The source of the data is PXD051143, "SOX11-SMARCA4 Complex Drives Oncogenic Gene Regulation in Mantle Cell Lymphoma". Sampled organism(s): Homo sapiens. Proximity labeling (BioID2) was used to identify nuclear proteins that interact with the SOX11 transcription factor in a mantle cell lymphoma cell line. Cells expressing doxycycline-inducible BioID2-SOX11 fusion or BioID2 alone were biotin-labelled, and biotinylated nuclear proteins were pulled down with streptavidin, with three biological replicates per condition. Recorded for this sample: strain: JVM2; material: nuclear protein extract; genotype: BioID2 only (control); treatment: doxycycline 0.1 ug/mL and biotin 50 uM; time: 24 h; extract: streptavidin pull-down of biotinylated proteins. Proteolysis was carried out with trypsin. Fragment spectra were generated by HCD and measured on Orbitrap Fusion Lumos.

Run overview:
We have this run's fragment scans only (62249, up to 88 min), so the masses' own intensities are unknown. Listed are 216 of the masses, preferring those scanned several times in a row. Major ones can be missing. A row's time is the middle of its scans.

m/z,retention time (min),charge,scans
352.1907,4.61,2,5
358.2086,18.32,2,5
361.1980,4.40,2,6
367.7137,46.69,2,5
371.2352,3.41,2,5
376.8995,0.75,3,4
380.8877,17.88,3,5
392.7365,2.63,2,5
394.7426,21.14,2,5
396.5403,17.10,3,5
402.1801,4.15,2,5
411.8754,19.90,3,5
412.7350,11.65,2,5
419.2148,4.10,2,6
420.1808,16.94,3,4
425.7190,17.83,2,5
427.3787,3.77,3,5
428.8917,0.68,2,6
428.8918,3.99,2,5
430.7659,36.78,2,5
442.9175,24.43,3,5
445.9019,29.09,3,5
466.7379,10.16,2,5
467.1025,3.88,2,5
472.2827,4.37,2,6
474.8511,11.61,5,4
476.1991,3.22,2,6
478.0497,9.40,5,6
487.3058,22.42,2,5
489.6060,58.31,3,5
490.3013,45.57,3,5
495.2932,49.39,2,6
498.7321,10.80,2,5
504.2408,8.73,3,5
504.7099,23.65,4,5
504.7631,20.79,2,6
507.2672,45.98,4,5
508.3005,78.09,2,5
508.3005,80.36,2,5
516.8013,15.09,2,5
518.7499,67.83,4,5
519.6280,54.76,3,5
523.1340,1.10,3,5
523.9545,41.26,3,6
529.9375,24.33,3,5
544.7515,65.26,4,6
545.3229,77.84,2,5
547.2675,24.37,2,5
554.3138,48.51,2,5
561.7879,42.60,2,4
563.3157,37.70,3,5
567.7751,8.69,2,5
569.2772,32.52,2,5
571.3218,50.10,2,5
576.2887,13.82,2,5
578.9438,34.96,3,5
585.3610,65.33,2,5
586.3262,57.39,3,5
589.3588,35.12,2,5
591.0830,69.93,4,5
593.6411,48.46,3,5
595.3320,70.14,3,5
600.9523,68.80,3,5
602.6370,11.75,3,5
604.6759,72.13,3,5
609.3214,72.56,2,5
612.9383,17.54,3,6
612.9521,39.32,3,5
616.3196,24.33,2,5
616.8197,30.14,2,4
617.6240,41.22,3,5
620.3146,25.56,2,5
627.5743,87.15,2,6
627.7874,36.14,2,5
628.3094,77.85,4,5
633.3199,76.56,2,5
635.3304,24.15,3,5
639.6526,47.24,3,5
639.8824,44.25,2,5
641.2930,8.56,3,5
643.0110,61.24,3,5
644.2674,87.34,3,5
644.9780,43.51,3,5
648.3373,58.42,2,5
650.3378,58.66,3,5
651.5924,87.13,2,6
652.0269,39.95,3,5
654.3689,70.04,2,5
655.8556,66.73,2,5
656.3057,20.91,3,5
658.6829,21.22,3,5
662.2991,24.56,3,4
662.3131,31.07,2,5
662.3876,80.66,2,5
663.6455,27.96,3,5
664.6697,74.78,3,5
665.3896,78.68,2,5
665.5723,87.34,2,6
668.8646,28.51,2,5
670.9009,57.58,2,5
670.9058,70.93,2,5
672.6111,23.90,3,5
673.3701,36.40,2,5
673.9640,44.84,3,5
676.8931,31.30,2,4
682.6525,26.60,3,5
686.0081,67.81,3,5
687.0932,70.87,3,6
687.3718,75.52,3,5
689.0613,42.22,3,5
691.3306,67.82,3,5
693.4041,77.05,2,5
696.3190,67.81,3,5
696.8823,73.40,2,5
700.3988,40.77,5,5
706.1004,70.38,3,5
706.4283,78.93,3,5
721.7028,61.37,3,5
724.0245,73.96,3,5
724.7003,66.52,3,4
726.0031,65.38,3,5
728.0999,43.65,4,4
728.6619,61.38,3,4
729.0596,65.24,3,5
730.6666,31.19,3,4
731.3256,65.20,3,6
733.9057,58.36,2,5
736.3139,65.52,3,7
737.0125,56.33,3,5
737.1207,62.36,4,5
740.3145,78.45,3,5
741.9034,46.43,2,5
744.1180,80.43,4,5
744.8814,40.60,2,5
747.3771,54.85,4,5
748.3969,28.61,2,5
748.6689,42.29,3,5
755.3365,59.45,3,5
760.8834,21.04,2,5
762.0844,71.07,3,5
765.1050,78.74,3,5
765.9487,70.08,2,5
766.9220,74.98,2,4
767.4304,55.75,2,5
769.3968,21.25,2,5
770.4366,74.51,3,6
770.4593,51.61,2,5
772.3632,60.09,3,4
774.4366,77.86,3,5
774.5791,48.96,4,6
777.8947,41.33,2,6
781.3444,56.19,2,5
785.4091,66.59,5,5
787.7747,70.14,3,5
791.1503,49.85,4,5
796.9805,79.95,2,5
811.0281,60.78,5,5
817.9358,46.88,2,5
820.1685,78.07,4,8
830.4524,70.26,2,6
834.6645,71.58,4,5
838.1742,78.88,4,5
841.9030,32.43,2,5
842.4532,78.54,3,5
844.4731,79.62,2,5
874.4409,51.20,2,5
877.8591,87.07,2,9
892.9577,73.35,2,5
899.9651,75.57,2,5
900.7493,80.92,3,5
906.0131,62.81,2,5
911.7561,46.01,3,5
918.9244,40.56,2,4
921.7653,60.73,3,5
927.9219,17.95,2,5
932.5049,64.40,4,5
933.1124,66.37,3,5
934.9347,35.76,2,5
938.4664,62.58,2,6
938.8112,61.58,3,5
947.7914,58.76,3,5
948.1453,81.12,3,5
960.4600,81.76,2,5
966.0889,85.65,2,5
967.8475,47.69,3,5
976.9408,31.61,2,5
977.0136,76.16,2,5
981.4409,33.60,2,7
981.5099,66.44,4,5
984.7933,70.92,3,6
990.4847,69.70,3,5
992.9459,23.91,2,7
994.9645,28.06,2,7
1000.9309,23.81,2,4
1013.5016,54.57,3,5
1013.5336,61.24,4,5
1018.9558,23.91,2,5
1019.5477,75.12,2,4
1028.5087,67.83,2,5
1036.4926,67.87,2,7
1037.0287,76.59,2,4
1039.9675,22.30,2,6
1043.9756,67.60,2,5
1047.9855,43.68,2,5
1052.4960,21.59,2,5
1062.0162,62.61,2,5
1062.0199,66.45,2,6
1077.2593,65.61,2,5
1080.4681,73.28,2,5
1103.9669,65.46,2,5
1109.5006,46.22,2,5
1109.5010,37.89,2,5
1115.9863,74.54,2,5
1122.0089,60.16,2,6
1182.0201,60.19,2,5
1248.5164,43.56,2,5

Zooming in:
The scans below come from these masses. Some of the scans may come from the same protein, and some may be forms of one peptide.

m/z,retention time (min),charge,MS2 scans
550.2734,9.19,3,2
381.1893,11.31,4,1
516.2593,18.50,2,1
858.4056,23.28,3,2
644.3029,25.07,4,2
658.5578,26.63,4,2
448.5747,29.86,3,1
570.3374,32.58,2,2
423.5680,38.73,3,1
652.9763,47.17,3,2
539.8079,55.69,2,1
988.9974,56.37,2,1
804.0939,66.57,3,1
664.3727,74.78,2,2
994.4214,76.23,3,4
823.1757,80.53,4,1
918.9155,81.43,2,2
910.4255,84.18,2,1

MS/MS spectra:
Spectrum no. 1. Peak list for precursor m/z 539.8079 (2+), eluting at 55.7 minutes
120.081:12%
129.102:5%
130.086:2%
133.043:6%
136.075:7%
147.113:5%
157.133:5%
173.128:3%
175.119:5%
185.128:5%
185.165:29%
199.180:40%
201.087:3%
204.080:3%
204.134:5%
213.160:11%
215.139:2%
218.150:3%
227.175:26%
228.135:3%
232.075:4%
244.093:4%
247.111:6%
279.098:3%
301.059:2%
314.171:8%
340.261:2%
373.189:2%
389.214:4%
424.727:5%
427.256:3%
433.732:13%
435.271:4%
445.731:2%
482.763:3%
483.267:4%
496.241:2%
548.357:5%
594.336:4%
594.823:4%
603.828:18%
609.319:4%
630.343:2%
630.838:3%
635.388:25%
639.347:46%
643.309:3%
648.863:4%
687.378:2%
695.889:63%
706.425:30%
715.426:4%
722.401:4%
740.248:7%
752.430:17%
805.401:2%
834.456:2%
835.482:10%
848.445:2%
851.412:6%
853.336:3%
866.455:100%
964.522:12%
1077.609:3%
What it could be: {"LVC[Carbamidomethyl]ASLFLR": 0.99}
Source protein: RAS protein activator like-3 (RASAL3, Q86YV0)
Peak assignments:
120.081:12% = imm F
129.102:5% = none
130.086:2% = none
133.043:6% = imm C(cam)
136.075:7% = none
147.113:5% = none
157.133:5% = none
173.128:3% = none
175.119:5% = y(1)
185.128:5% = none
185.165:29% = a(2)
199.180:40% = none
201.087:3% = none
204.080:3% = none
204.134:5% = none
213.160:11% = b(2)
215.139:2% = none
218.150:3% = none
227.175:26% = none
228.135:3% = none
232.075:4% = none
244.093:4% = none
247.111:6% = none
279.098:3% = none
301.059:2% = none
314.171:8% = none
340.261:2% = none
373.189:2% = b(3)
389.214:4% = none
424.727:5% = y(7)-H2O++
427.256:3% = none
433.732:13% = y(7)++
435.271:4% = y(3)
445.731:2% = none
482.763:3% = none
483.267:4% = y(8)++
496.241:2% = none
548.357:5% = y(4)
594.336:4% = none
594.823:4% = none
603.828:18% = none
609.319:4% = none
630.343:2% = none
630.838:3% = none
635.388:25% = y(5)
639.347:46% = none
643.309:3% = none
648.863:4% = none
687.378:2% = none
695.889:63% = none
706.425:30% = y(6)
715.426:4% = none
722.401:4% = none
740.248:7% = none
752.430:17% = none
805.401:2% = none
834.456:2% = none
835.482:10% = none
848.445:2% = y(7)-H2O
851.412:6% = none
853.336:3% = none
866.455:100% = y(7)
964.522:12% = none
1077.609:3% = none

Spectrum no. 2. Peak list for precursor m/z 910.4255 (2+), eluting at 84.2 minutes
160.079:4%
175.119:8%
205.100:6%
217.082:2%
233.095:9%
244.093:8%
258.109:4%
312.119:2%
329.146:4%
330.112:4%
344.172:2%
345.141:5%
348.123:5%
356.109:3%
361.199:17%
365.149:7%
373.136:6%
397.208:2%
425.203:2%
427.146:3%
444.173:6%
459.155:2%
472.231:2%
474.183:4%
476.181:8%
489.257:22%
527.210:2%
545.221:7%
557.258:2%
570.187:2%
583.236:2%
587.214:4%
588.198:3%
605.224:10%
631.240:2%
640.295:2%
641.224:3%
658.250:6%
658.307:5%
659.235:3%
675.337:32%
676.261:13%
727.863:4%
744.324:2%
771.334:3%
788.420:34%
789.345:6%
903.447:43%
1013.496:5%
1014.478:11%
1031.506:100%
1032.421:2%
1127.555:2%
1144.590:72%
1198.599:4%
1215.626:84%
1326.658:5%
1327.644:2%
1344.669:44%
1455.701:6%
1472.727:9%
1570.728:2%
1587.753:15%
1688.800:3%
What it could be: {"MTDQEAIQDLWQWR": 0.99}
Source protein: Nucleophosmin (NPM1, P06748)
Peak assignments:
160.079:4% = none
175.119:8% = y(1)
205.100:6% = a(2)
217.082:2% = int. TD
233.095:9% = b(2)
244.093:8% = int. DQ
258.109:4% = int. QE
312.119:2% = none
329.146:4% = int. QEA
330.112:4% = b(3)-H2O
344.172:2% = y(2)-NH3
345.141:5% = int. TDQ
348.123:5% = b(3)
356.109:3% = none
361.199:17% = y(2)
365.149:7% = none
373.136:6% = int. DQE
397.208:2% = none
425.203:2% = none
427.146:3% = none
444.173:6% = int. DQEA
459.155:2% = b(4)-NH3
472.231:2% = y(3)-NH3
474.183:4% = int. TDQE
476.181:8% = b(4)
489.257:22% = y(3)
527.210:2% = none
545.221:7% = none
557.258:2% = none
570.187:2% = none
583.236:2% = none
587.214:4% = b(5)-H2O
588.198:3% = b(5)-NH3
605.224:10% = b(5)
631.240:2% = none
640.295:2% = none
641.224:3% = none
658.250:6% = b(6)-H2O
658.307:5% = y(4)-NH3
659.235:3% = b(6)-NH3
675.337:32% = y(4)
676.261:13% = b(6)
727.863:4% = y(11)-H2O++
744.324:2% = none
771.334:3% = b(7)-H2O
788.420:34% = y(5)
789.345:6% = b(7)
903.447:43% = y(6)
1013.496:5% = y(7)-H2O
1014.478:11% = y(7)-NH3
1031.506:100% = y(7)
1032.421:2% = b(9)
1127.555:2% = y(8)-NH3
1144.590:72% = y(8)
1198.599:4% = y(9)-NH3
1215.626:84% = y(9)
1326.658:5% = y(10)-H2O
1327.644:2% = y(10)-NH3
1344.669:44% = y(10)
1455.701:6% = y(11)-NH3
1472.727:9% = y(11)
1570.728:2% = y(12)-NH3
1587.753:15% = y(12)
1688.800:3% = y(13)

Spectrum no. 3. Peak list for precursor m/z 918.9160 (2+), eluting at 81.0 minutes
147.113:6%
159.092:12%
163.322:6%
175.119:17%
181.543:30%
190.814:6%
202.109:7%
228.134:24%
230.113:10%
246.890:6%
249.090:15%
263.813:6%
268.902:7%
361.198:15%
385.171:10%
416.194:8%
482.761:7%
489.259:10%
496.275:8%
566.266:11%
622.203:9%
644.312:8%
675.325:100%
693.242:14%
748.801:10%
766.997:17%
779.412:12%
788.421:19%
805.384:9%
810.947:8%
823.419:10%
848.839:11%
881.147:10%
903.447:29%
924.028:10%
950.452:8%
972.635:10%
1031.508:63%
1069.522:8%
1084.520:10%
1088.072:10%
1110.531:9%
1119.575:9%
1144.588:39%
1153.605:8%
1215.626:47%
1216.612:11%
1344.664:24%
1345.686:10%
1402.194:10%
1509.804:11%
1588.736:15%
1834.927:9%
Relative to scan 2, this peptide measures about 16.98 Da heavier. The peaks in common include that scan's y(2), y(3), y(5), y(6), y(7), y(8), y(9) and y(10). Shifted by that mass: scan 2's b(5) to 622.203, b(6) to 693.242.
What it could be: {"M[Oxidation]TDQ[Deamidated]EAIQDLWQWR": 0.98}
Source protein: Nucleophosmin (NPM1, P06748)
Peak assignments:
147.113:6% = none
159.092:12% = imm W
163.322:6% = none
175.119:17% = y(1)
181.543:30% = none
190.814:6% = none
202.109:7% = none
228.134:24% = none
230.113:10% = none
246.890:6% = none
249.090:15% = b(2)
263.813:6% = none
268.902:7% = none
361.198:15% = y(2)
385.171:10% = none
416.194:8% = none
482.761:7% = none
489.259:10% = y(3)
496.275:8% = none
566.266:11% = none
622.203:9% = b(5)
644.312:8% = none
675.325:100% = none
693.242:14% = b(6)
748.801:10% = none
766.997:17% = none
779.412:12% = none
788.421:19% = y(5)
805.384:9% = none
810.947:8% = none
823.419:10% = none
848.839:11% = none
881.147:10% = none
903.447:29% = y(6)
924.028:10% = none
950.452:8% = none
972.635:10% = none
1031.508:63% = y(7)
1069.522:8% = none
1084.520:10% = none
1088.072:10% = none
1110.531:9% = none
1119.575:9% = none
1144.588:39% = y(8)
1153.605:8% = none
1215.626:47% = y(9)
1216.612:11% = none
1344.664:24% = y(10)
1345.686:10% = none
1402.194:10% = none
1509.804:11% = none
1588.736:15% = y(12)
1834.927:9% = none

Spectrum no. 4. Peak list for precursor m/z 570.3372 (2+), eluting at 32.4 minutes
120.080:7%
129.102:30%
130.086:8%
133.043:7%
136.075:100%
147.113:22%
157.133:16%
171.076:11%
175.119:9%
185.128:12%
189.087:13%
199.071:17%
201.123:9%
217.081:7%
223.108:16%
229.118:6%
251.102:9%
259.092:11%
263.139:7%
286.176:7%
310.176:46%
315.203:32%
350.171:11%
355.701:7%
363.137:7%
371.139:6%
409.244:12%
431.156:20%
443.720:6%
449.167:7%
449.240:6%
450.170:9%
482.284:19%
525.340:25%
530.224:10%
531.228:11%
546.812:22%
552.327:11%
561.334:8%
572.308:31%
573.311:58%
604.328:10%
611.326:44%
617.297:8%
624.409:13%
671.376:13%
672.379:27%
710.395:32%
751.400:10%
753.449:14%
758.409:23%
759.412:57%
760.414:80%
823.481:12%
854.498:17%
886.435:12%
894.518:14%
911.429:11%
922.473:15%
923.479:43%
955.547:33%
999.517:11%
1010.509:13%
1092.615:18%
What it could be: {"ALTTEVPIPAK": 0.99}
Source protein: Isoform 4 of Host cell factor 1 (HCFC1, P51610-4)
Peak assignments:
120.080:7% = none
129.102:30% = y(1)-H2O
130.086:8% = y(1)-NH3
133.043:7% = none
136.075:100% = none
147.113:22% = y(1)
157.133:16% = a(2)
171.076:11% = none
175.119:9% = none
185.128:12% = b(2)
189.087:13% = none
199.071:17% = none
201.123:9% = y(2)-NH3
217.081:7% = none
223.108:16% = none
229.118:6% = none
251.102:9% = none
259.092:11% = none
263.139:7% = none
286.176:7% = b(3)
310.176:46% = none
315.203:32% = y(3)
350.171:11% = none
355.701:7% = none
363.137:7% = none
371.139:6% = none
409.244:12% = none
431.156:20% = none
443.720:6% = none
449.167:7% = none
449.240:6% = none
450.170:9% = none
482.284:19% = none
525.340:25% = y(5)
530.224:10% = none
531.228:11% = none
546.812:22% = none
552.327:11% = none
561.334:8% = precursor-H2O++
572.308:31% = none
573.311:58% = none
604.328:10% = none
611.326:44% = none
617.297:8% = none
624.409:13% = y(6)
671.376:13% = none
672.379:27% = none
710.395:32% = none
751.400:10% = none
753.449:14% = y(7)
758.409:23% = none
759.412:57% = none
760.414:80% = none
823.481:12% = none
854.498:17% = y(8)
886.435:12% = none
894.518:14% = none
911.429:11% = none
922.473:15% = none
923.479:43% = none
955.547:33% = y(9)
999.517:11% = none
1010.509:13% = none
1092.615:18% = none
Another precursor seems to contribute: MKEEVPTALVEAHVR/3 at m/z 570.31, with y(1) 175.119, y(4) 482.284, y(5) 611.326, b(5) 617.297, y(6) 710.395, y(7) 823.481, b(8) 886.435, y(8) 894.518, b(9) 999.517, y(10) 1092.615

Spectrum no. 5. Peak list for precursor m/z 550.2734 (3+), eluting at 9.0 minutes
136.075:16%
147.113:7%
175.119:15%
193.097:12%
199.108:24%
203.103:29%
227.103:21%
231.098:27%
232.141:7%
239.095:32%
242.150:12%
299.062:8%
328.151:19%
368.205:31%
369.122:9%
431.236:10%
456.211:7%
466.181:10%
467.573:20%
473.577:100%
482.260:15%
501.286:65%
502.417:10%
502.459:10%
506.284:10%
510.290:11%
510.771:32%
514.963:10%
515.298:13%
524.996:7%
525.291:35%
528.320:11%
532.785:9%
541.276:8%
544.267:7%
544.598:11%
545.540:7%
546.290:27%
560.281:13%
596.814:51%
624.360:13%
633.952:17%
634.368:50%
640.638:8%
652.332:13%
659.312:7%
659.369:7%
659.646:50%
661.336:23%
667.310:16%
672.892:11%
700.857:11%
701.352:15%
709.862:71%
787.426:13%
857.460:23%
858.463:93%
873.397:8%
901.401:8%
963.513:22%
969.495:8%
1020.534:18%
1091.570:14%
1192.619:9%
What it could be: {"TEPETAGPNQVHNVR": 0.99}
Source protein: RAS protein activator like-3 (RASAL3, Q86YV0)
Peak assignments:
136.075:16% = none
147.113:7% = none
175.119:15% = y(1)
193.097:12% = none
199.108:24% = none
203.103:29% = a(2)
227.103:21% = none
231.098:27% = b(2)
232.141:7% = none
239.095:32% = none
242.150:12% = none
299.062:8% = none
328.151:19% = b(3)
368.205:31% = none
369.122:9% = none
431.236:10% = none
456.211:7% = int. PETAG
466.181:10% = none
467.573:20% = none
473.577:100% = y(13)+++
482.260:15% = y(8)++
501.286:65% = none
502.417:10% = none
502.459:10% = none
506.284:10% = none
510.290:11% = none
510.771:32% = y(9)++
514.963:10% = none
515.298:13% = none
524.996:7% = none
525.291:35% = y(4)
528.320:11% = none
532.785:9% = none
541.276:8% = none
544.267:7% = precursor-H2O+++
544.598:11% = precursor-NH3+++
545.540:7% = none
546.290:27% = y(10)++
560.281:13% = none
596.814:51% = y(11)++
624.360:13% = y(5)
633.952:17% = none
634.368:50% = none
640.638:8% = none
652.332:13% = y(12)-H2O++
659.312:7% = none
659.369:7% = none
659.646:50% = none
661.336:23% = y(12)++
667.310:16% = none
672.892:11% = none
700.857:11% = y(13)-H2O++
701.352:15% = y(13)-NH3++
709.862:71% = y(13)++
787.426:13% = none
857.460:23% = none
858.463:93% = none
873.397:8% = none
901.401:8% = none
963.513:22% = y(8)
969.495:8% = none
1020.534:18% = y(9)
1091.570:14% = y(10)
1192.619:9% = y(11)

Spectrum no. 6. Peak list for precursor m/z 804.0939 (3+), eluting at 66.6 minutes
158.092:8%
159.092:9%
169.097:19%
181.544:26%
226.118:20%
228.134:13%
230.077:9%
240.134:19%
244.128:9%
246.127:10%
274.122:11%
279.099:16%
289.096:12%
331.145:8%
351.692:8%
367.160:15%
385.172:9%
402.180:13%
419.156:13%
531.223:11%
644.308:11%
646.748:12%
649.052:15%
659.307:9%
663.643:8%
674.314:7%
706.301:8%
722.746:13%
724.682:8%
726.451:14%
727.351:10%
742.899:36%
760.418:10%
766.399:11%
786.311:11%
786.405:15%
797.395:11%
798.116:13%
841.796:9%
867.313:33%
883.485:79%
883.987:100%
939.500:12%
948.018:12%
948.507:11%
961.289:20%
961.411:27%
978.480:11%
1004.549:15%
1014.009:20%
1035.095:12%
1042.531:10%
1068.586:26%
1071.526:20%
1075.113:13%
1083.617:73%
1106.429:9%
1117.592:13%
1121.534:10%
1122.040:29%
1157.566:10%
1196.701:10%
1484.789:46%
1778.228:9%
What it could be: {"LC[Carbamidomethyl]GALEPALPAQAKEELAAAMVR with an M+1 precursor": 0.90}
Source protein: RAS protein activator like-3 (RASAL3, Q86YV0)
Peak assignments:
158.092:8% = y(1)-NH3
159.092:9% = none
169.097:19% = none
181.544:26% = none
226.118:20% = none
228.134:13% = none
230.077:9% = none
240.134:19% = none
244.128:9% = none
246.127:10% = a(2)
274.122:11% = b(2)
279.099:16% = none
289.096:12% = int. C[Carbamidomethyl]GA
331.145:8% = b(3)
351.692:8% = none
367.160:15% = none
385.172:9% = none
402.180:13% = b(4)
419.156:13% = none
531.223:11% = none
644.308:11% = b(6)
646.748:12% = none
649.052:15% = none
659.307:9% = none
663.643:8% = none
674.314:7% = none
706.301:8% = none
722.746:13% = none
724.682:8% = none
726.451:14% = none
727.351:10% = none
742.899:36% = y(14)++
760.418:10% = none
766.399:11% = b(15)-H2O++
786.311:11% = none
786.405:15% = none
797.395:11% = none
798.116:13% = none
841.796:9% = none
867.313:33% = none
883.485:79% = y(17)++
883.987:100% = y(17)++ 13C
939.500:12% = y(18)-NH3++
948.018:12% = none
948.507:11% = none
961.289:20% = none
961.411:27% = none
978.480:11% = none
1004.549:15% = y(19)++
1014.009:20% = none
1035.095:12% = none
1042.531:10% = none
1068.586:26% = y(21)++
1071.526:20% = none
1075.113:13% = none
1083.617:73% = none
1106.429:9% = none
1117.592:13% = none
1121.534:10% = none
1122.040:29% = none
1157.566:10% = none
1196.701:10% = none
1484.789:46% = y(14)
1778.228:9% = none

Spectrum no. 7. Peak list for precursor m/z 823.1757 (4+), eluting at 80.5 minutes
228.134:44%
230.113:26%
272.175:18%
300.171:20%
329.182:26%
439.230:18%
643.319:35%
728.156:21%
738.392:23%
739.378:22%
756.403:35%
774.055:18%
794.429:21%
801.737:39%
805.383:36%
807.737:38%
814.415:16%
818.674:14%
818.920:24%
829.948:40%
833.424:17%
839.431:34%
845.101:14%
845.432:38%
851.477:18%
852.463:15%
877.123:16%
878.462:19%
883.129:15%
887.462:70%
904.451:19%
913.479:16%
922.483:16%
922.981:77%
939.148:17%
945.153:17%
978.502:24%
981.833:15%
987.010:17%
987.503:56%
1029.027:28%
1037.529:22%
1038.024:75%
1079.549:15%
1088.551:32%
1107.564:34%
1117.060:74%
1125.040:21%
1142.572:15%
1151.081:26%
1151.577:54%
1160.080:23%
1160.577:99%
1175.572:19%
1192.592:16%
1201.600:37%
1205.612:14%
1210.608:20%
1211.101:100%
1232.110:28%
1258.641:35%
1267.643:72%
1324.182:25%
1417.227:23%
What it could be: not identified

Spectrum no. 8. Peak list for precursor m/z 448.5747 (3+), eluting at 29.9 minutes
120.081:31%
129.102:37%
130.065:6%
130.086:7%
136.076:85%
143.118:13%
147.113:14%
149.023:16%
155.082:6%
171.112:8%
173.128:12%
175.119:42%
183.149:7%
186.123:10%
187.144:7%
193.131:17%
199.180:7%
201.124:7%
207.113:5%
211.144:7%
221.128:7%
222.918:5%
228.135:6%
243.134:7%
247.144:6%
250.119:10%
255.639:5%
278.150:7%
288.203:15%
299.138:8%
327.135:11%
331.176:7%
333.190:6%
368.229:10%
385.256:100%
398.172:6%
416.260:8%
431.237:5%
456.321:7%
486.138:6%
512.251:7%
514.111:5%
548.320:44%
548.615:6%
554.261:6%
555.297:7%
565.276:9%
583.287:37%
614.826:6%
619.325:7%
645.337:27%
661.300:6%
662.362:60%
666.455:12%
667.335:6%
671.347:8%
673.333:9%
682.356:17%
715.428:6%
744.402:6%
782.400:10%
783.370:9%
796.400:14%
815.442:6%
What it could be: {"GKYYAVNYPLR": 0.99}
Source protein: Histone deacetylase 1 (HDAC1, Q13547)
Peak assignments:
120.081:31% = none
129.102:37% = none
130.065:6% = none
130.086:7% = none
136.076:85% = imm Y
143.118:13% = int. AV-CO
147.113:14% = none
149.023:16% = none
155.082:6% = none
171.112:8% = int. AV
173.128:12% = none
175.119:42% = y(1)
183.149:7% = int. PL-CO
186.123:10% = b(2)
187.144:7% = none
193.131:17% = y(3)++
199.180:7% = none
201.124:7% = none
207.113:5% = none
211.144:7% = int. PL
221.128:7% = none
222.918:5% = none
228.135:6% = none
243.134:7% = none
247.144:6% = none
250.119:10% = none
255.639:5% = none
278.150:7% = none
288.203:15% = y(2)
299.138:8% = int. YY-CO
327.135:11% = int. YY
331.176:7% = b(3)-H2O
333.190:6% = none
368.229:10% = y(3)-NH3
385.256:100% = y(3)
398.172:6% = int. YYA
416.260:8% = none
431.237:5% = none
456.321:7% = none
486.138:6% = none
512.251:7% = b(4)
514.111:5% = none
548.320:44% = y(4)
548.615:6% = none
554.261:6% = none
555.297:7% = none
565.276:9% = b(5)-H2O
583.287:37% = b(5)
614.826:6% = none
619.325:7% = none
645.337:27% = y(5)-NH3
661.300:6% = none
662.362:60% = y(5)
666.455:12% = none
667.335:6% = none
671.347:8% = none
673.333:9% = none
682.356:17% = b(6)
715.428:6% = none
744.402:6% = y(6)-NH3
782.400:10% = none
783.370:9% = none
796.400:14% = b(7)
815.442:6% = y(7)-NH3

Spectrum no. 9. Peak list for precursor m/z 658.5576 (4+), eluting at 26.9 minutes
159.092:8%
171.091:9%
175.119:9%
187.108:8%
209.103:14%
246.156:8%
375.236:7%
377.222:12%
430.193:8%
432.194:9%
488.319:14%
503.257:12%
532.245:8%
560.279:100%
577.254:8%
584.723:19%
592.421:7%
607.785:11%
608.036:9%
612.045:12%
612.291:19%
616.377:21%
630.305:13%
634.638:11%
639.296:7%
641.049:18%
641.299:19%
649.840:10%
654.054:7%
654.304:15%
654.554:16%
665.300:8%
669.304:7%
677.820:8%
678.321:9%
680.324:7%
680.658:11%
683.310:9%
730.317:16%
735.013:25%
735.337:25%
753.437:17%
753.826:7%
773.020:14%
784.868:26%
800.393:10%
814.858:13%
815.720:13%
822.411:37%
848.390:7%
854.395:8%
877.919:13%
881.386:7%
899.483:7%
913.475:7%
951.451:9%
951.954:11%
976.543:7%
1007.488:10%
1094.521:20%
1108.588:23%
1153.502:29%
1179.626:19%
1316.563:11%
What it could be: {"ADKDYHFK[Carboxymethyl]VDNDENEHQLSLR": 0.75}
Source protein: Nucleophosmin (NPM1, P06748), if the peptide is right
Peak assignments:
159.092:8% = none
171.091:9% = none
175.119:9% = y(1)
187.108:8% = none
209.103:14% = none
246.156:8% = none
375.236:7% = y(3)
377.222:12% = y(6)++
430.193:8% = b(4)
432.194:9% = none
488.319:14% = y(4)
503.257:12% = none
532.245:8% = b(8)++
560.279:100% = none
577.254:8% = none
584.723:19% = none
592.421:7% = none
607.785:11% = none
608.036:9% = none
612.045:12% = y(19)++++
612.291:19% = y(10)-NH3++
616.377:21% = y(5)
630.305:13% = none
634.638:11% = y(15)+++
639.296:7% = b(10)++
641.049:18% = none
641.299:19% = none
649.840:10% = none
654.054:7% = precursor-H2O++++
654.304:15% = precursor-NH3++++
654.554:16% = precursor-NH3++++ 13C
665.300:8% = none
669.304:7% = y(11)-NH3++
677.820:8% = y(11)++
678.321:9% = y(11)++ 13C
680.324:7% = y(16)+++
680.658:11% = y(16)+++ 13C
683.310:9% = none
730.317:16% = b(6)
735.013:25% = none
735.337:25% = y(12)++
753.437:17% = y(6)
753.826:7% = b(12)++
773.020:14% = y(18)+++
784.868:26% = y(13)++
800.393:10% = none
814.858:13% = none
815.720:13% = y(19)+++
822.411:37% = none
848.390:7% = none
854.395:8% = none
877.919:13% = y(14)++
881.386:7% = none
899.483:7% = none
913.475:7% = none
951.451:9% = y(15)++
951.954:11% = y(15)++ 13C
976.543:7% = none
1007.488:10% = none
1094.521:20% = none
1108.588:23% = none
1153.502:29% = none
1179.626:19% = none
1316.563:11% = none

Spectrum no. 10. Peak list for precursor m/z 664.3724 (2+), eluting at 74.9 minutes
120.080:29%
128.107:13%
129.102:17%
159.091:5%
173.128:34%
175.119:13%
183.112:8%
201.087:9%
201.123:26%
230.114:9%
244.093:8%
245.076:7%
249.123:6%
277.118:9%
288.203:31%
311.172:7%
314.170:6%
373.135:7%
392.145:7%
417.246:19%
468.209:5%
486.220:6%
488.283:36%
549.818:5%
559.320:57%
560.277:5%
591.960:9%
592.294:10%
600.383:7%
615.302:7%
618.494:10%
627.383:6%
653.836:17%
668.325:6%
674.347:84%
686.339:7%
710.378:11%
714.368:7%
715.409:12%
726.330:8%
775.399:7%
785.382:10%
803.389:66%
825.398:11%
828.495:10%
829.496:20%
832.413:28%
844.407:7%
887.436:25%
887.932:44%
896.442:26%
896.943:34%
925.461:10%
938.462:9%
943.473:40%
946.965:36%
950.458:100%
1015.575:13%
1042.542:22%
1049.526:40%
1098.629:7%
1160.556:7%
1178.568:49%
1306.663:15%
What it could be: {"AELWLDGALLAR": 0.90}
Source protein: RAS protein activator like-3 (RASAL3, Q86YV0)
Peak assignments:
120.080:29% = none
128.107:13% = none
129.102:17% = none
159.091:5% = imm W
173.128:34% = none
175.119:13% = y(1)
183.112:8% = none
201.087:9% = b(2)
201.123:26% = none
230.114:9% = none
244.093:8% = none
245.076:7% = none
249.123:6% = none
277.118:9% = none
288.203:31% = none
311.172:7% = none
314.170:6% = b(3)
373.135:7% = none
392.145:7% = none
417.246:19% = none
468.209:5% = none
486.220:6% = none
488.283:36% = none
549.818:5% = none
559.320:57% = none
560.277:5% = none
591.960:9% = none
592.294:10% = none
600.383:7% = y(6)
615.302:7% = none
618.494:10% = none
627.383:6% = none
653.836:17% = none
668.325:6% = none
674.347:84% = none
686.339:7% = none
710.378:11% = none
714.368:7% = none
715.409:12% = y(7)
726.330:8% = none
775.399:7% = none
785.382:10% = b(7)
803.389:66% = none
825.398:11% = none
828.495:10% = y(8)
829.496:20% = none
832.413:28% = none
844.407:7% = none
887.436:25% = none
887.932:44% = none
896.442:26% = none
896.943:34% = none
925.461:10% = none
938.462:9% = none
943.473:40% = none
946.965:36% = none
950.458:100% = none
1015.575:13% = none
1042.542:22% = none
1049.526:40% = none
1098.629:7% = none
1160.556:7% = none
1178.568:49% = none
1306.663:15% = none
Another precursor seems to contribute: VTQDELKEVFEDAAEIR/3 at m/z 664.67, with b(2) 201.123, y(2) 288.203, y(3) 417.246, y(4) 488.283, y(5) 559.320, y(6) 674.347, b(6) 686.339, y(7) 803.389, b(8) 943.473, y(8) 950.458, b(9) 1042.542, y(9) 1049.526, y(10) 1178.568, y(11) 1306.663

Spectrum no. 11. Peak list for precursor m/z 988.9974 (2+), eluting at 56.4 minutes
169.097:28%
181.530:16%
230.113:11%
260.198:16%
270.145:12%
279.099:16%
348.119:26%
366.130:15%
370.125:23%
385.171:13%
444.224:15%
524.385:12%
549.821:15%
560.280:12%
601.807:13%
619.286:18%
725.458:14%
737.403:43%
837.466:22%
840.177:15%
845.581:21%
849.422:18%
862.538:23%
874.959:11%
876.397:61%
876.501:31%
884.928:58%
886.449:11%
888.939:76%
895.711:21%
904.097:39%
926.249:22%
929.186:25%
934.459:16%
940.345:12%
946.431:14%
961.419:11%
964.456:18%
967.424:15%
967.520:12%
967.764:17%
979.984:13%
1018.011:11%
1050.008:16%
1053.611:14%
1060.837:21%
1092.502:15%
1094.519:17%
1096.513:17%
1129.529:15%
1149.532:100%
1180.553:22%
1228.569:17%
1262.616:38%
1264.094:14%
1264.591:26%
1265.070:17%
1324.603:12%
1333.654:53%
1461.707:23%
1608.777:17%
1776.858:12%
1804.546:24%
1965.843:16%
What it could be: {"SIPAFQALGQDC[Carbamidomethyl]NTSLVR": 0.99}
Source protein: Nuclear receptor subfamily 2 group C member 2 (NR2C2, P49116)
Peak assignments:
169.097:28% = none
181.530:16% = none
230.113:11% = none
260.198:16% = none
270.145:12% = none
279.099:16% = none
348.119:26% = none
366.130:15% = none
370.125:23% = none
385.171:13% = none
444.224:15% = int. PAFQ
524.385:12% = none
549.821:15% = none
560.280:12% = none
601.807:13% = none
619.286:18% = none
725.458:14% = none
737.403:43% = none
837.466:22% = none
840.177:15% = none
845.581:21% = none
849.422:18% = y(7)
862.538:23% = none
874.959:11% = none
876.397:61% = none
876.501:31% = none
884.928:58% = none
886.449:11% = none
888.939:76% = y(16)++
895.711:21% = none
904.097:39% = none
926.249:22% = none
929.186:25% = none
934.459:16% = none
940.345:12% = none
946.431:14% = y(8)-H2O
961.419:11% = none
964.456:18% = y(8)
967.424:15% = none
967.520:12% = none
967.764:17% = none
979.984:13% = precursor-H2O++
1018.011:11% = none
1050.008:16% = none
1053.611:14% = none
1060.837:21% = none
1092.502:15% = y(9)
1094.519:17% = none
1096.513:17% = none
1129.529:15% = none
1149.532:100% = y(10)
1180.553:22% = none
1228.569:17% = none
1262.616:38% = y(11)
1264.094:14% = none
1264.591:26% = none
1265.070:17% = none
1324.603:12% = none
1333.654:53% = y(12)
1461.707:23% = y(13)
1608.777:17% = y(14)
1776.858:12% = y(16)
1804.546:24% = none
1965.843:16% = none

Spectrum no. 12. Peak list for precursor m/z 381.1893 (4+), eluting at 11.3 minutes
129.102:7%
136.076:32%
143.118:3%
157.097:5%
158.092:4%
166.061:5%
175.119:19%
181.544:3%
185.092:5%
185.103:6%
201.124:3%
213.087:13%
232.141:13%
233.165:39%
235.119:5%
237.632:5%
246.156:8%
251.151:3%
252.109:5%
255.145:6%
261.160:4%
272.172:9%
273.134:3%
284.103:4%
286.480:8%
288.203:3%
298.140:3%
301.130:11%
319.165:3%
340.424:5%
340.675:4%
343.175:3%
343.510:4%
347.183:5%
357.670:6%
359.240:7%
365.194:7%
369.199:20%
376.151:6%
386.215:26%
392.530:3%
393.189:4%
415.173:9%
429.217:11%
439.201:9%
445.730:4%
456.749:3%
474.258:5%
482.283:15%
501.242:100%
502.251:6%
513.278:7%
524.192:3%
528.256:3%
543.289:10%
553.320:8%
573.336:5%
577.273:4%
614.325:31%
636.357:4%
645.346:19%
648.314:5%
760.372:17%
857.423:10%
What it could be: {"YHNLHPDYIHGR": 0.99}
Source protein: DNA excision repair protein ERCC-1 (ERCC1, P07992)
Peak assignments:
129.102:7% = none
136.076:32% = imm Y
143.118:3% = none
157.097:5% = none
158.092:4% = y(1)-NH3
166.061:5% = none
175.119:19% = y(1)
181.544:3% = none
185.092:5% = none
185.103:6% = y(3)++
201.124:3% = none
213.087:13% = none
232.141:13% = y(2)
233.165:39% = none
235.119:5% = none
237.632:5% = none
246.156:8% = none
251.151:3% = none
252.109:5% = none
255.145:6% = none
261.160:4% = none
272.172:9% = none
273.134:3% = a(2)
284.103:4% = none
286.480:8% = y(7)+++
288.203:3% = none
298.140:3% = none
301.130:11% = b(2)
319.165:3% = none
340.424:5% = y(11)++++
340.675:4% = y(11)++++ 13C
343.175:3% = none
343.510:4% = none
347.183:5% = none
357.670:6% = none
359.240:7% = none
365.194:7% = int. HNL
369.199:20% = y(3)
376.151:6% = int. PDY
386.215:26% = none
392.530:3% = none
393.189:4% = none
415.173:9% = b(3)
429.217:11% = y(7)++
439.201:9% = b(7)++
445.730:4% = none
456.749:3% = none
474.258:5% = none
482.283:15% = y(4)
501.242:100% = none
502.251:6% = int. HNLH
513.278:7% = none
524.192:3% = none
528.256:3% = b(4)
543.289:10% = none
553.320:8% = none
573.336:5% = none
577.273:4% = b(9)++
614.325:31% = none
636.357:4% = none
645.346:19% = y(5)
648.314:5% = none
760.372:17% = y(6)
857.423:10% = y(7)

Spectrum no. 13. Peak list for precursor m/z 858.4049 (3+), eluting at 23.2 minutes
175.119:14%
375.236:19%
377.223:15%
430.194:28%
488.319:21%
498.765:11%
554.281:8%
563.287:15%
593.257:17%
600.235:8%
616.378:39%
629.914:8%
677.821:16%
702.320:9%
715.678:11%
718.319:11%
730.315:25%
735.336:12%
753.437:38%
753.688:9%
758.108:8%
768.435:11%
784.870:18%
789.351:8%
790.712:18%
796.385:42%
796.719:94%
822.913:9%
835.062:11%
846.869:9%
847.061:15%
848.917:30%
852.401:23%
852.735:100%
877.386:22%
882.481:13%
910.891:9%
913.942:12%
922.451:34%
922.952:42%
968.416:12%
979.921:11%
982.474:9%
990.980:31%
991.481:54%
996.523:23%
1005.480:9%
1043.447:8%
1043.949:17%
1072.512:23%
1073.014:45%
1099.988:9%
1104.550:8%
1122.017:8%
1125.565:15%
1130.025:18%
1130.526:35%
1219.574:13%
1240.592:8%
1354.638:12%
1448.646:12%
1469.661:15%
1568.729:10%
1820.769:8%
What it could be: {"ADKDYHFKVDNDENEHQLSLR": 0.99}
Source protein: Nucleophosmin (NPM1, P06748)
Peak assignments:
175.119:14% = y(1)
375.236:19% = y(3)
377.223:15% = y(6)++
430.194:28% = b(4)
488.319:21% = y(4)
498.765:11% = y(8)++
554.281:8% = y(9)-H2O++
563.287:15% = y(9)++
593.257:17% = b(5)
600.235:8% = none
616.378:39% = y(5)
629.914:8% = none
677.821:16% = y(11)++
702.320:9% = a(6)
715.678:11% = none
718.319:11% = none
730.315:25% = b(6)
735.336:12% = y(12)++
753.437:38% = y(6)
753.688:9% = y(18)+++
758.108:8% = none
768.435:11% = none
784.870:18% = y(13)++
789.351:8% = b(13)++
790.712:18% = none
796.385:42% = y(19)+++
796.719:94% = y(19)+++ 13C
822.913:9% = none
835.062:11% = none
846.869:9% = none
847.061:15% = none
848.917:30% = y(14)++
852.401:23% = precursor-H2O+++
852.735:100% = precursor-NH3+++
877.386:22% = b(7)
882.481:13% = y(7)
910.891:9% = b(15)++
913.942:12% = y(15)-NH3++
922.451:34% = y(15)++
922.952:42% = y(15)++ 13C
968.416:12% = none
979.921:11% = none
982.474:9% = y(16)-NH3++
990.980:31% = y(16)++
991.481:54% = y(16)++ 13C
996.523:23% = y(8)
1005.480:9% = b(8)
1043.447:8% = b(17)++
1043.949:17% = b(17)++ 13C
1072.512:23% = y(17)++
1073.014:45% = y(17)++ 13C
1099.988:9% = b(18)++
1104.550:8% = b(9)
1122.017:8% = none
1125.565:15% = y(9)
1130.025:18% = y(18)++
1130.526:35% = y(18)++ 13C
1219.574:13% = b(10)
1240.592:8% = y(10)
1354.638:12% = y(11)
1448.646:12% = b(12)
1469.661:15% = y(12)
1568.729:10% = y(13)
1820.769:8% = b(15)

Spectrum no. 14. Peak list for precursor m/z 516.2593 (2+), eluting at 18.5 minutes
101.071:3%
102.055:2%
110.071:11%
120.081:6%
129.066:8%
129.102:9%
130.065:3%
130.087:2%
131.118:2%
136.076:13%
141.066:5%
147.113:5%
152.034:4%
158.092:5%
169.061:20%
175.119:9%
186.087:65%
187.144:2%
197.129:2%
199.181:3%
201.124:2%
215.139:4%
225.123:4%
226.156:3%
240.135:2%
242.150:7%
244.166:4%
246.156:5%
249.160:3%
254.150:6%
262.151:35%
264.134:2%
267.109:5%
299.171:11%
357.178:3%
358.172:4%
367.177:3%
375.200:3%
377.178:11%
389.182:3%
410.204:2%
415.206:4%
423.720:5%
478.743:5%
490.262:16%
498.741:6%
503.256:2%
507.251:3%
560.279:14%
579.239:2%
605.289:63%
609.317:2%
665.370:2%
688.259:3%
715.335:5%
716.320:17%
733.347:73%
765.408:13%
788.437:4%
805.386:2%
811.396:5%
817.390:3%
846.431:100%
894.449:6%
What it could be: {"GQLQDLDSR": 0.99}
Source protein: RAS protein activator like-3 (RASAL3, Q86YV0)
Peak assignments:
101.071:3% = imm Q
102.055:2% = none
110.071:11% = none
120.081:6% = none
129.066:8% = none
129.102:9% = none
130.065:3% = none
130.087:2% = none
131.118:2% = none
136.076:13% = none
141.066:5% = none
147.113:5% = none
152.034:4% = none
158.092:5% = a(2)
169.061:20% = b(2)-NH3
175.119:9% = y(1)
186.087:65% = b(2)
187.144:2% = none
197.129:2% = none
199.181:3% = none
201.124:2% = none
215.139:4% = none
225.123:4% = none
226.156:3% = none
240.135:2% = none
242.150:7% = int. QL
244.166:4% = none
246.156:5% = none
249.160:3% = none
254.150:6% = none
262.151:35% = y(2)
264.134:2% = none
267.109:5% = none
299.171:11% = b(3)
357.178:3% = int. LQD
358.172:4% = y(6)-H2O++
367.177:3% = y(6)++
375.200:3% = none
377.178:11% = y(3)
389.182:3% = none
410.204:2% = b(4)-NH3
415.206:4% = y(7)-NH3++
423.720:5% = y(7)++
478.743:5% = y(8)-H2O++
490.262:16% = y(4)
498.741:6% = none
503.256:2% = none
507.251:3% = precursor-H2O++
560.279:14% = none
579.239:2% = none
605.289:63% = y(5)
609.317:2% = none
665.370:2% = none
688.259:3% = none
715.335:5% = y(6)-H2O
716.320:17% = y(6)-NH3
733.347:73% = y(6)
765.408:13% = none
788.437:4% = none
805.386:2% = none
811.396:5% = none
817.390:3% = none
846.431:100% = y(7)
894.449:6% = none

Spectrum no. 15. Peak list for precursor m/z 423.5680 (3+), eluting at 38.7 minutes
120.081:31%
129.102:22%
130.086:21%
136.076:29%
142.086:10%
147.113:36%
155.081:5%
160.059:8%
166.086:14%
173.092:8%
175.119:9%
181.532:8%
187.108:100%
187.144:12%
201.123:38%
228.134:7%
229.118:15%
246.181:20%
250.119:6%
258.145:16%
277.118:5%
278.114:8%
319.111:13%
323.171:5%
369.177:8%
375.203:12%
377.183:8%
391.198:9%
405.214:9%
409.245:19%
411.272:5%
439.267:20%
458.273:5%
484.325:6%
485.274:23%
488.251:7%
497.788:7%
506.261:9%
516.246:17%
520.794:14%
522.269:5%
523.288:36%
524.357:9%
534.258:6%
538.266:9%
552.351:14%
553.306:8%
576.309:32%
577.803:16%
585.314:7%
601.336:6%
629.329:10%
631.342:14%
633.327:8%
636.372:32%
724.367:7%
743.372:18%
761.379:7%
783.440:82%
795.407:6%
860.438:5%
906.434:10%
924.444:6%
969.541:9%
What it could be: {"VEAK[Carboxymethyl]FINYVK": 0.75}
Source protein: Nucleophosmin (NPM1, P06748), if the peptide is right
Peak assignments:
120.081:31% = imm F
129.102:22% = y(1)-H2O
130.086:21% = y(1)-NH3
136.076:29% = imm Y
142.086:10% = none
147.113:36% = y(1)
155.081:5% = none
160.059:8% = none
166.086:14% = none
173.092:8% = none
175.119:9% = none
181.532:8% = none
187.108:100% = none
187.144:12% = none
201.123:38% = a(2)
228.134:7% = int. IN
229.118:15% = b(2)
246.181:20% = y(2)
250.119:6% = int. NY-CO
258.145:16% = int. AK[Carboxymethyl]
277.118:5% = none
278.114:8% = int. NY
319.111:13% = none
323.171:5% = none
369.177:8% = none
375.203:12% = int. FIN
377.183:8% = int. NYV
391.198:9% = int. INY
405.214:9% = int. AK[Carboxymethyl]F
409.245:19% = y(3)
411.272:5% = none
439.267:20% = none
458.273:5% = none
484.325:6% = none
485.274:23% = y(7)++
488.251:7% = none
497.788:7% = none
506.261:9% = y(4)-NH3
516.246:17% = none
520.794:14% = y(8)++
522.269:5% = none
523.288:36% = y(4)
524.357:9% = none
534.258:6% = int. EAK[Carboxymethyl]F
538.266:9% = int. FINY
552.351:14% = none
553.306:8% = none
576.309:32% = y(9)-H2O++
577.803:16% = none
585.314:7% = y(9)++
601.336:6% = none
629.329:10% = none
631.342:14% = none
633.327:8% = b(5)
636.372:32% = y(5)
724.367:7% = none
743.372:18% = none
761.379:7% = none
783.440:82% = y(6)
795.407:6% = none
860.438:5% = none
906.434:10% = none
924.444:6% = none
969.541:9% = y(7)

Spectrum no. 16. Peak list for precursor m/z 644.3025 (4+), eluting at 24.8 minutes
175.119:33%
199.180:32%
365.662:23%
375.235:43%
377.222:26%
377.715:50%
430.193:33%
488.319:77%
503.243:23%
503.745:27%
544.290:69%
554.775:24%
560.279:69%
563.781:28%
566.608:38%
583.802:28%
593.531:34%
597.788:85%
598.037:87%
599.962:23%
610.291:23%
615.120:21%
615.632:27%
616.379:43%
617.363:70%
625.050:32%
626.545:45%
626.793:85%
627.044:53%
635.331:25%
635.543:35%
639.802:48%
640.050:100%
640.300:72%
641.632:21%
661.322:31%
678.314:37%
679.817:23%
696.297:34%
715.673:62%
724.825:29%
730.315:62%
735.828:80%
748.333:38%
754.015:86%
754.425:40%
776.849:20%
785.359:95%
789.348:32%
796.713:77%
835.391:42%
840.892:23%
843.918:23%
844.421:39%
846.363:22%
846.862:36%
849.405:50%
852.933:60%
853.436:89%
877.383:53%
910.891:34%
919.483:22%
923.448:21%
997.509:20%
Compared with scan 13, the neutral mass is about 0.99 Da heavier. The peaks in common include that scan's b(4), b(6), b(7), b(13)++, b(15)++, y(1), y(3) and y(4). Shifted by that mass, divided by the ion's charge: that scan's y(5) to 617.363, y(6) to 754.425, y(6)++ to 377.715, y(8) to 997.509, y(9)++ to 563.781.
What it could be: {"ADKDYHFKVDNDENEHQ[Deamidated]LSLR": 0.90}
Source protein: Nucleophosmin (NPM1, P06748)
Peak assignments:
175.119:33% = y(1)
199.180:32% = none
365.662:23% = b(6)++
375.235:43% = y(3)
377.222:26% = none
377.715:50% = y(6)++
430.193:33% = b(4)
488.319:77% = y(4)
503.243:23% = b(8)++
503.745:27% = b(8)++ 13C
544.290:69% = none
554.775:24% = y(9)-H2O++
560.279:69% = none
563.781:28% = y(9)++
566.608:38% = y(14)+++
583.802:28% = none
593.531:34% = none
597.788:85% = y(19)++++
598.037:87% = y(19)++++ 13C
599.962:23% = none
610.291:23% = b(10)++
615.120:21% = none
615.632:27% = y(15)+++
616.379:43% = none
617.363:70% = y(5)
625.050:32% = none
626.545:45% = y(20)++++
626.793:85% = y(20)++++ 13C
627.044:53% = y(20)++++ 13C2
635.331:25% = none
635.543:35% = none
639.802:48% = precursor-H2O++++
640.050:100% = precursor-NH3++++
640.300:72% = precursor-NH3++++ 13C
641.632:21% = none
661.322:31% = y(16)+++
678.314:37% = y(11)++
679.817:23% = none
696.297:34% = b(17)+++
715.673:62% = y(17)+++
724.825:29% = b(12)++
730.315:62% = b(6)
735.828:80% = y(12)++
748.333:38% = none
754.015:86% = y(18)+++
754.425:40% = y(6)
776.849:20% = y(13)-NH3++
785.359:95% = y(13)++
789.348:32% = b(13)++
796.713:77% = y(19)+++
835.391:42% = none
840.892:23% = y(14)-NH3++
843.918:23% = none
844.421:39% = none
846.363:22% = b(14)++
846.862:36% = b(14)++ 13C
849.405:50% = y(14)++
852.933:60% = none
853.436:89% = none
877.383:53% = b(7)
910.891:34% = b(15)++
919.483:22% = none
923.448:21% = none
997.509:20% = y(8)

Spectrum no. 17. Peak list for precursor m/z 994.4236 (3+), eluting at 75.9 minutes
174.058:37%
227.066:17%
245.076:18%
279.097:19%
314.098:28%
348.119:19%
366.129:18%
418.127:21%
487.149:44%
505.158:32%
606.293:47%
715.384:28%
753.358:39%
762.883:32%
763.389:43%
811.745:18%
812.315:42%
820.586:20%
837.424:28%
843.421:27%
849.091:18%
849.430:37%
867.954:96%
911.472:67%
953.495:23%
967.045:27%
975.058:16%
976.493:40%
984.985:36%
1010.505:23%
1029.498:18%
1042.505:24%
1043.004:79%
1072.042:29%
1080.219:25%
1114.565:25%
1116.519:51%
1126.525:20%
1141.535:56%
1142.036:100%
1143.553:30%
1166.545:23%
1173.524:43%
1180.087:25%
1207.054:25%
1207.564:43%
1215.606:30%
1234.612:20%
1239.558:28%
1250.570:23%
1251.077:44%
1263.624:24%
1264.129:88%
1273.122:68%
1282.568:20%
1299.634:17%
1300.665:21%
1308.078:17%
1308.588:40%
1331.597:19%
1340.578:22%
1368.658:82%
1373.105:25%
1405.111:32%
What it could be: {"[Acetyl]-MEDSMDM[Oxidation]DM[Oxidation]SPLRPQNYLFGC[Carbamidomethyl]ELK": 0.95}
Source protein: Nucleophosmin (NPM1, P06748)
Peak assignments:
174.058:37% = b(1)
227.066:17% = none
245.076:18% = none
279.097:19% = none
314.098:28% = none
348.119:19% = none
366.129:18% = none
418.127:21% = b(3)
487.149:44% = b(4)-H2O
505.158:32% = b(4)
606.293:47% = y(5)
715.384:28% = none
753.358:39% = y(6)
762.883:32% = y(12)++
763.389:43% = y(12)++ 13C
811.745:18% = none
812.315:42% = none
820.586:20% = none
837.424:28% = none
843.421:27% = none
849.091:18% = none
849.430:37% = none
867.954:96% = y(14)++
911.472:67% = y(15)++
953.495:23% = none
967.045:27% = none
975.058:16% = none
976.493:40% = none
984.985:36% = y(16)++
1010.505:23% = y(17)-CH4SO++
1029.498:18% = y(8)
1042.505:24% = y(17)++
1043.004:79% = none
1072.042:29% = none
1080.219:25% = none
1114.565:25% = none
1116.519:51% = none
1126.525:20% = y(9)-NH3
1141.535:56% = y(19)-CH4SO++
1142.036:100% = y(19)-CH4SO++ 13C
1143.553:30% = y(9)
1166.545:23% = none
1173.524:43% = y(19)++
1180.087:25% = none
1207.054:25% = none
1207.564:43% = none
1215.606:30% = none
1234.612:20% = none
1239.558:28% = none
1250.570:23% = y(21)-CH4SO++
1251.077:44% = y(21)-CH4SO++ 13C
1263.624:24% = none
1264.129:88% = none
1273.122:68% = none
1282.568:20% = y(21)++
1299.634:17% = none
1300.665:21% = none
1308.078:17% = none
1308.588:40% = none
1331.597:19% = none
1340.578:22% = none
1368.658:82% = y(11)
1373.105:25% = none
1405.111:32% = none

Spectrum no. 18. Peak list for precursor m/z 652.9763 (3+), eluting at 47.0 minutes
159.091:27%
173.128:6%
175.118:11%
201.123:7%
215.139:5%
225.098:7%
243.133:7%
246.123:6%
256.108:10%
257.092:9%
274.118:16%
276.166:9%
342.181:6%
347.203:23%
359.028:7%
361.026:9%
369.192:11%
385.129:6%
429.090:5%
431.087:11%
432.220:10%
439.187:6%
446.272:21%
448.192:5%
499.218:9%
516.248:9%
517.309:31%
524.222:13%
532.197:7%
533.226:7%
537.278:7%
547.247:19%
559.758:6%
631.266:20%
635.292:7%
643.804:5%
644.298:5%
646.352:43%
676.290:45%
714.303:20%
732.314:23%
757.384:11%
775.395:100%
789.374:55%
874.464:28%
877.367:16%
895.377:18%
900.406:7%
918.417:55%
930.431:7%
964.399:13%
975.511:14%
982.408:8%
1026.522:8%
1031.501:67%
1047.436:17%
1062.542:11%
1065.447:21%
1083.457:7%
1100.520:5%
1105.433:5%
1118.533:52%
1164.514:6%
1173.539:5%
What it could be: {"SHC[Carbamidomethyl]FVTYSTVEEAVATR": 0.99}
Source protein: Apoptotic chromatin condensation inducer in the nucleus (ACIN1, Q9UKV3)
Peak assignments:
159.091:27% = none
173.128:6% = int. VT-CO
175.118:11% = y(1)
201.123:7% = int. VT
215.139:5% = none
225.098:7% = b(2)
243.133:7% = none
246.123:6% = none
256.108:10% = none
257.092:9% = none
274.118:16% = none
276.166:9% = y(2)
342.181:6% = none
347.203:23% = y(3)
359.028:7% = none
361.026:9% = none
369.192:11% = none
385.129:6% = b(3)
429.090:5% = none
431.087:11% = none
432.220:10% = none
439.187:6% = b(7)-H2O++
446.272:21% = y(4)
448.192:5% = b(7)++
499.218:9% = none
516.248:9% = none
517.309:31% = y(5)
524.222:13% = none
532.197:7% = b(4)
533.226:7% = b(9)-H2O++
537.278:7% = none
547.247:19% = none
559.758:6% = none
631.266:20% = b(5)
635.292:7% = none
643.804:5% = none
644.298:5% = none
646.352:43% = y(6)
676.290:45% = none
714.303:20% = b(6)-H2O
732.314:23% = b(6)
757.384:11% = y(7)-H2O
775.395:100% = y(7)
789.374:55% = none
874.464:28% = y(8)
877.367:16% = b(7)-H2O
895.377:18% = b(7)
900.406:7% = none
918.417:55% = none
930.431:7% = none
964.399:13% = b(8)-H2O
975.511:14% = y(9)
982.408:8% = b(8)
1026.522:8% = none
1031.501:67% = none
1047.436:17% = none
1062.542:11% = y(10)
1065.447:21% = b(9)-H2O
1083.457:7% = b(9)
1100.520:5% = none
1105.433:5% = none
1118.533:52% = none
1164.514:6% = b(10)-H2O
1173.539:5% = none
Another precursor seems to contribute: WSLELEDQER/2 at m/z 652.81, with b(2) 274.118, y(3) 432.220, b(4) 516.248, y(4) 547.247, y(5) 676.290, y(6) 789.374, y(7) 918.417, y(8) 1031.501, y(9) 1118.533

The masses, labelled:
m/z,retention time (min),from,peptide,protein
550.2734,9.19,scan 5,TEPETAGPNQVHNVR,RASAL3
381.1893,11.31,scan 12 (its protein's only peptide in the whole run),YHNLHPDYIHGR,ERCC1 (rests on one peptide)
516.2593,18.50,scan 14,GQLQDLDSR,RASAL3
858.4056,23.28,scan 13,ADKDYHFKVDNDENEHQLSLR,NPM1
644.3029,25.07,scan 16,ADKDYHFKVDNDENEHQ[Deamidated]LSLR,NPM1
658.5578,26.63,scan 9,ADKDYHFK[Carboxymethyl]VDNDENEHQLSLR (uncertain),"NPM1, if the peptide is right"
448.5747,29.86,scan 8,GKYYAVNYPLR,HDAC1
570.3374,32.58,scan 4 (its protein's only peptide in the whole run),ALTTEVPIPAK,HCFC1 (rests on one peptide)
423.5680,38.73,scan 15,VEAK[Carboxymethyl]FINYVK (uncertain),"NPM1, if the peptide is right"
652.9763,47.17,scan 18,SHC[Carbamidomethyl]FVTYSTVEEAVATR,ACIN1
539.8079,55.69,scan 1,LVC[Carbamidomethyl]ASLFLR,RASAL3
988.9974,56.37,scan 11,SIPAFQALGQDC[Carbamidomethyl]NTSLVR,NR2C2
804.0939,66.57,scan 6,LC[Carbamidomethyl]GALEPALPAQAKEELAAAMVR with an M+1 precursor,RASAL3
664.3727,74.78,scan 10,AELWLDGALLAR,RASAL3
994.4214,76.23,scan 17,[Acetyl]-MEDSMDM[Oxidation]DM[Oxidation]SPLRPQNYLFGC[Carbamidomethyl]ELK,NPM1
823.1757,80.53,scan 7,not assigned,-
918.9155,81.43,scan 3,M[Oxidation]TDQ[Deamidated]EAIQDLWQWR,NPM1
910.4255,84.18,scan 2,MTDQEAIQDLWQWR,NPM1

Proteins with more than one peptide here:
- Scans 1, 5, 6, 10 and 14: 5 peptides of RAS protein activator like-3 (RASAL3, Q86YV0). These scans cover residues 188-202, 328-339, 446-468, 603-611 and 931-939 of its 1011 residues.
- Scans 2, 3, 13, 16 and 17: 3 peptides of Nucleophosmin (NPM1, P06748). These scans cover residues 1-45 and 278-291 of its 294 residues. Scans 9 and 15 may belong here too.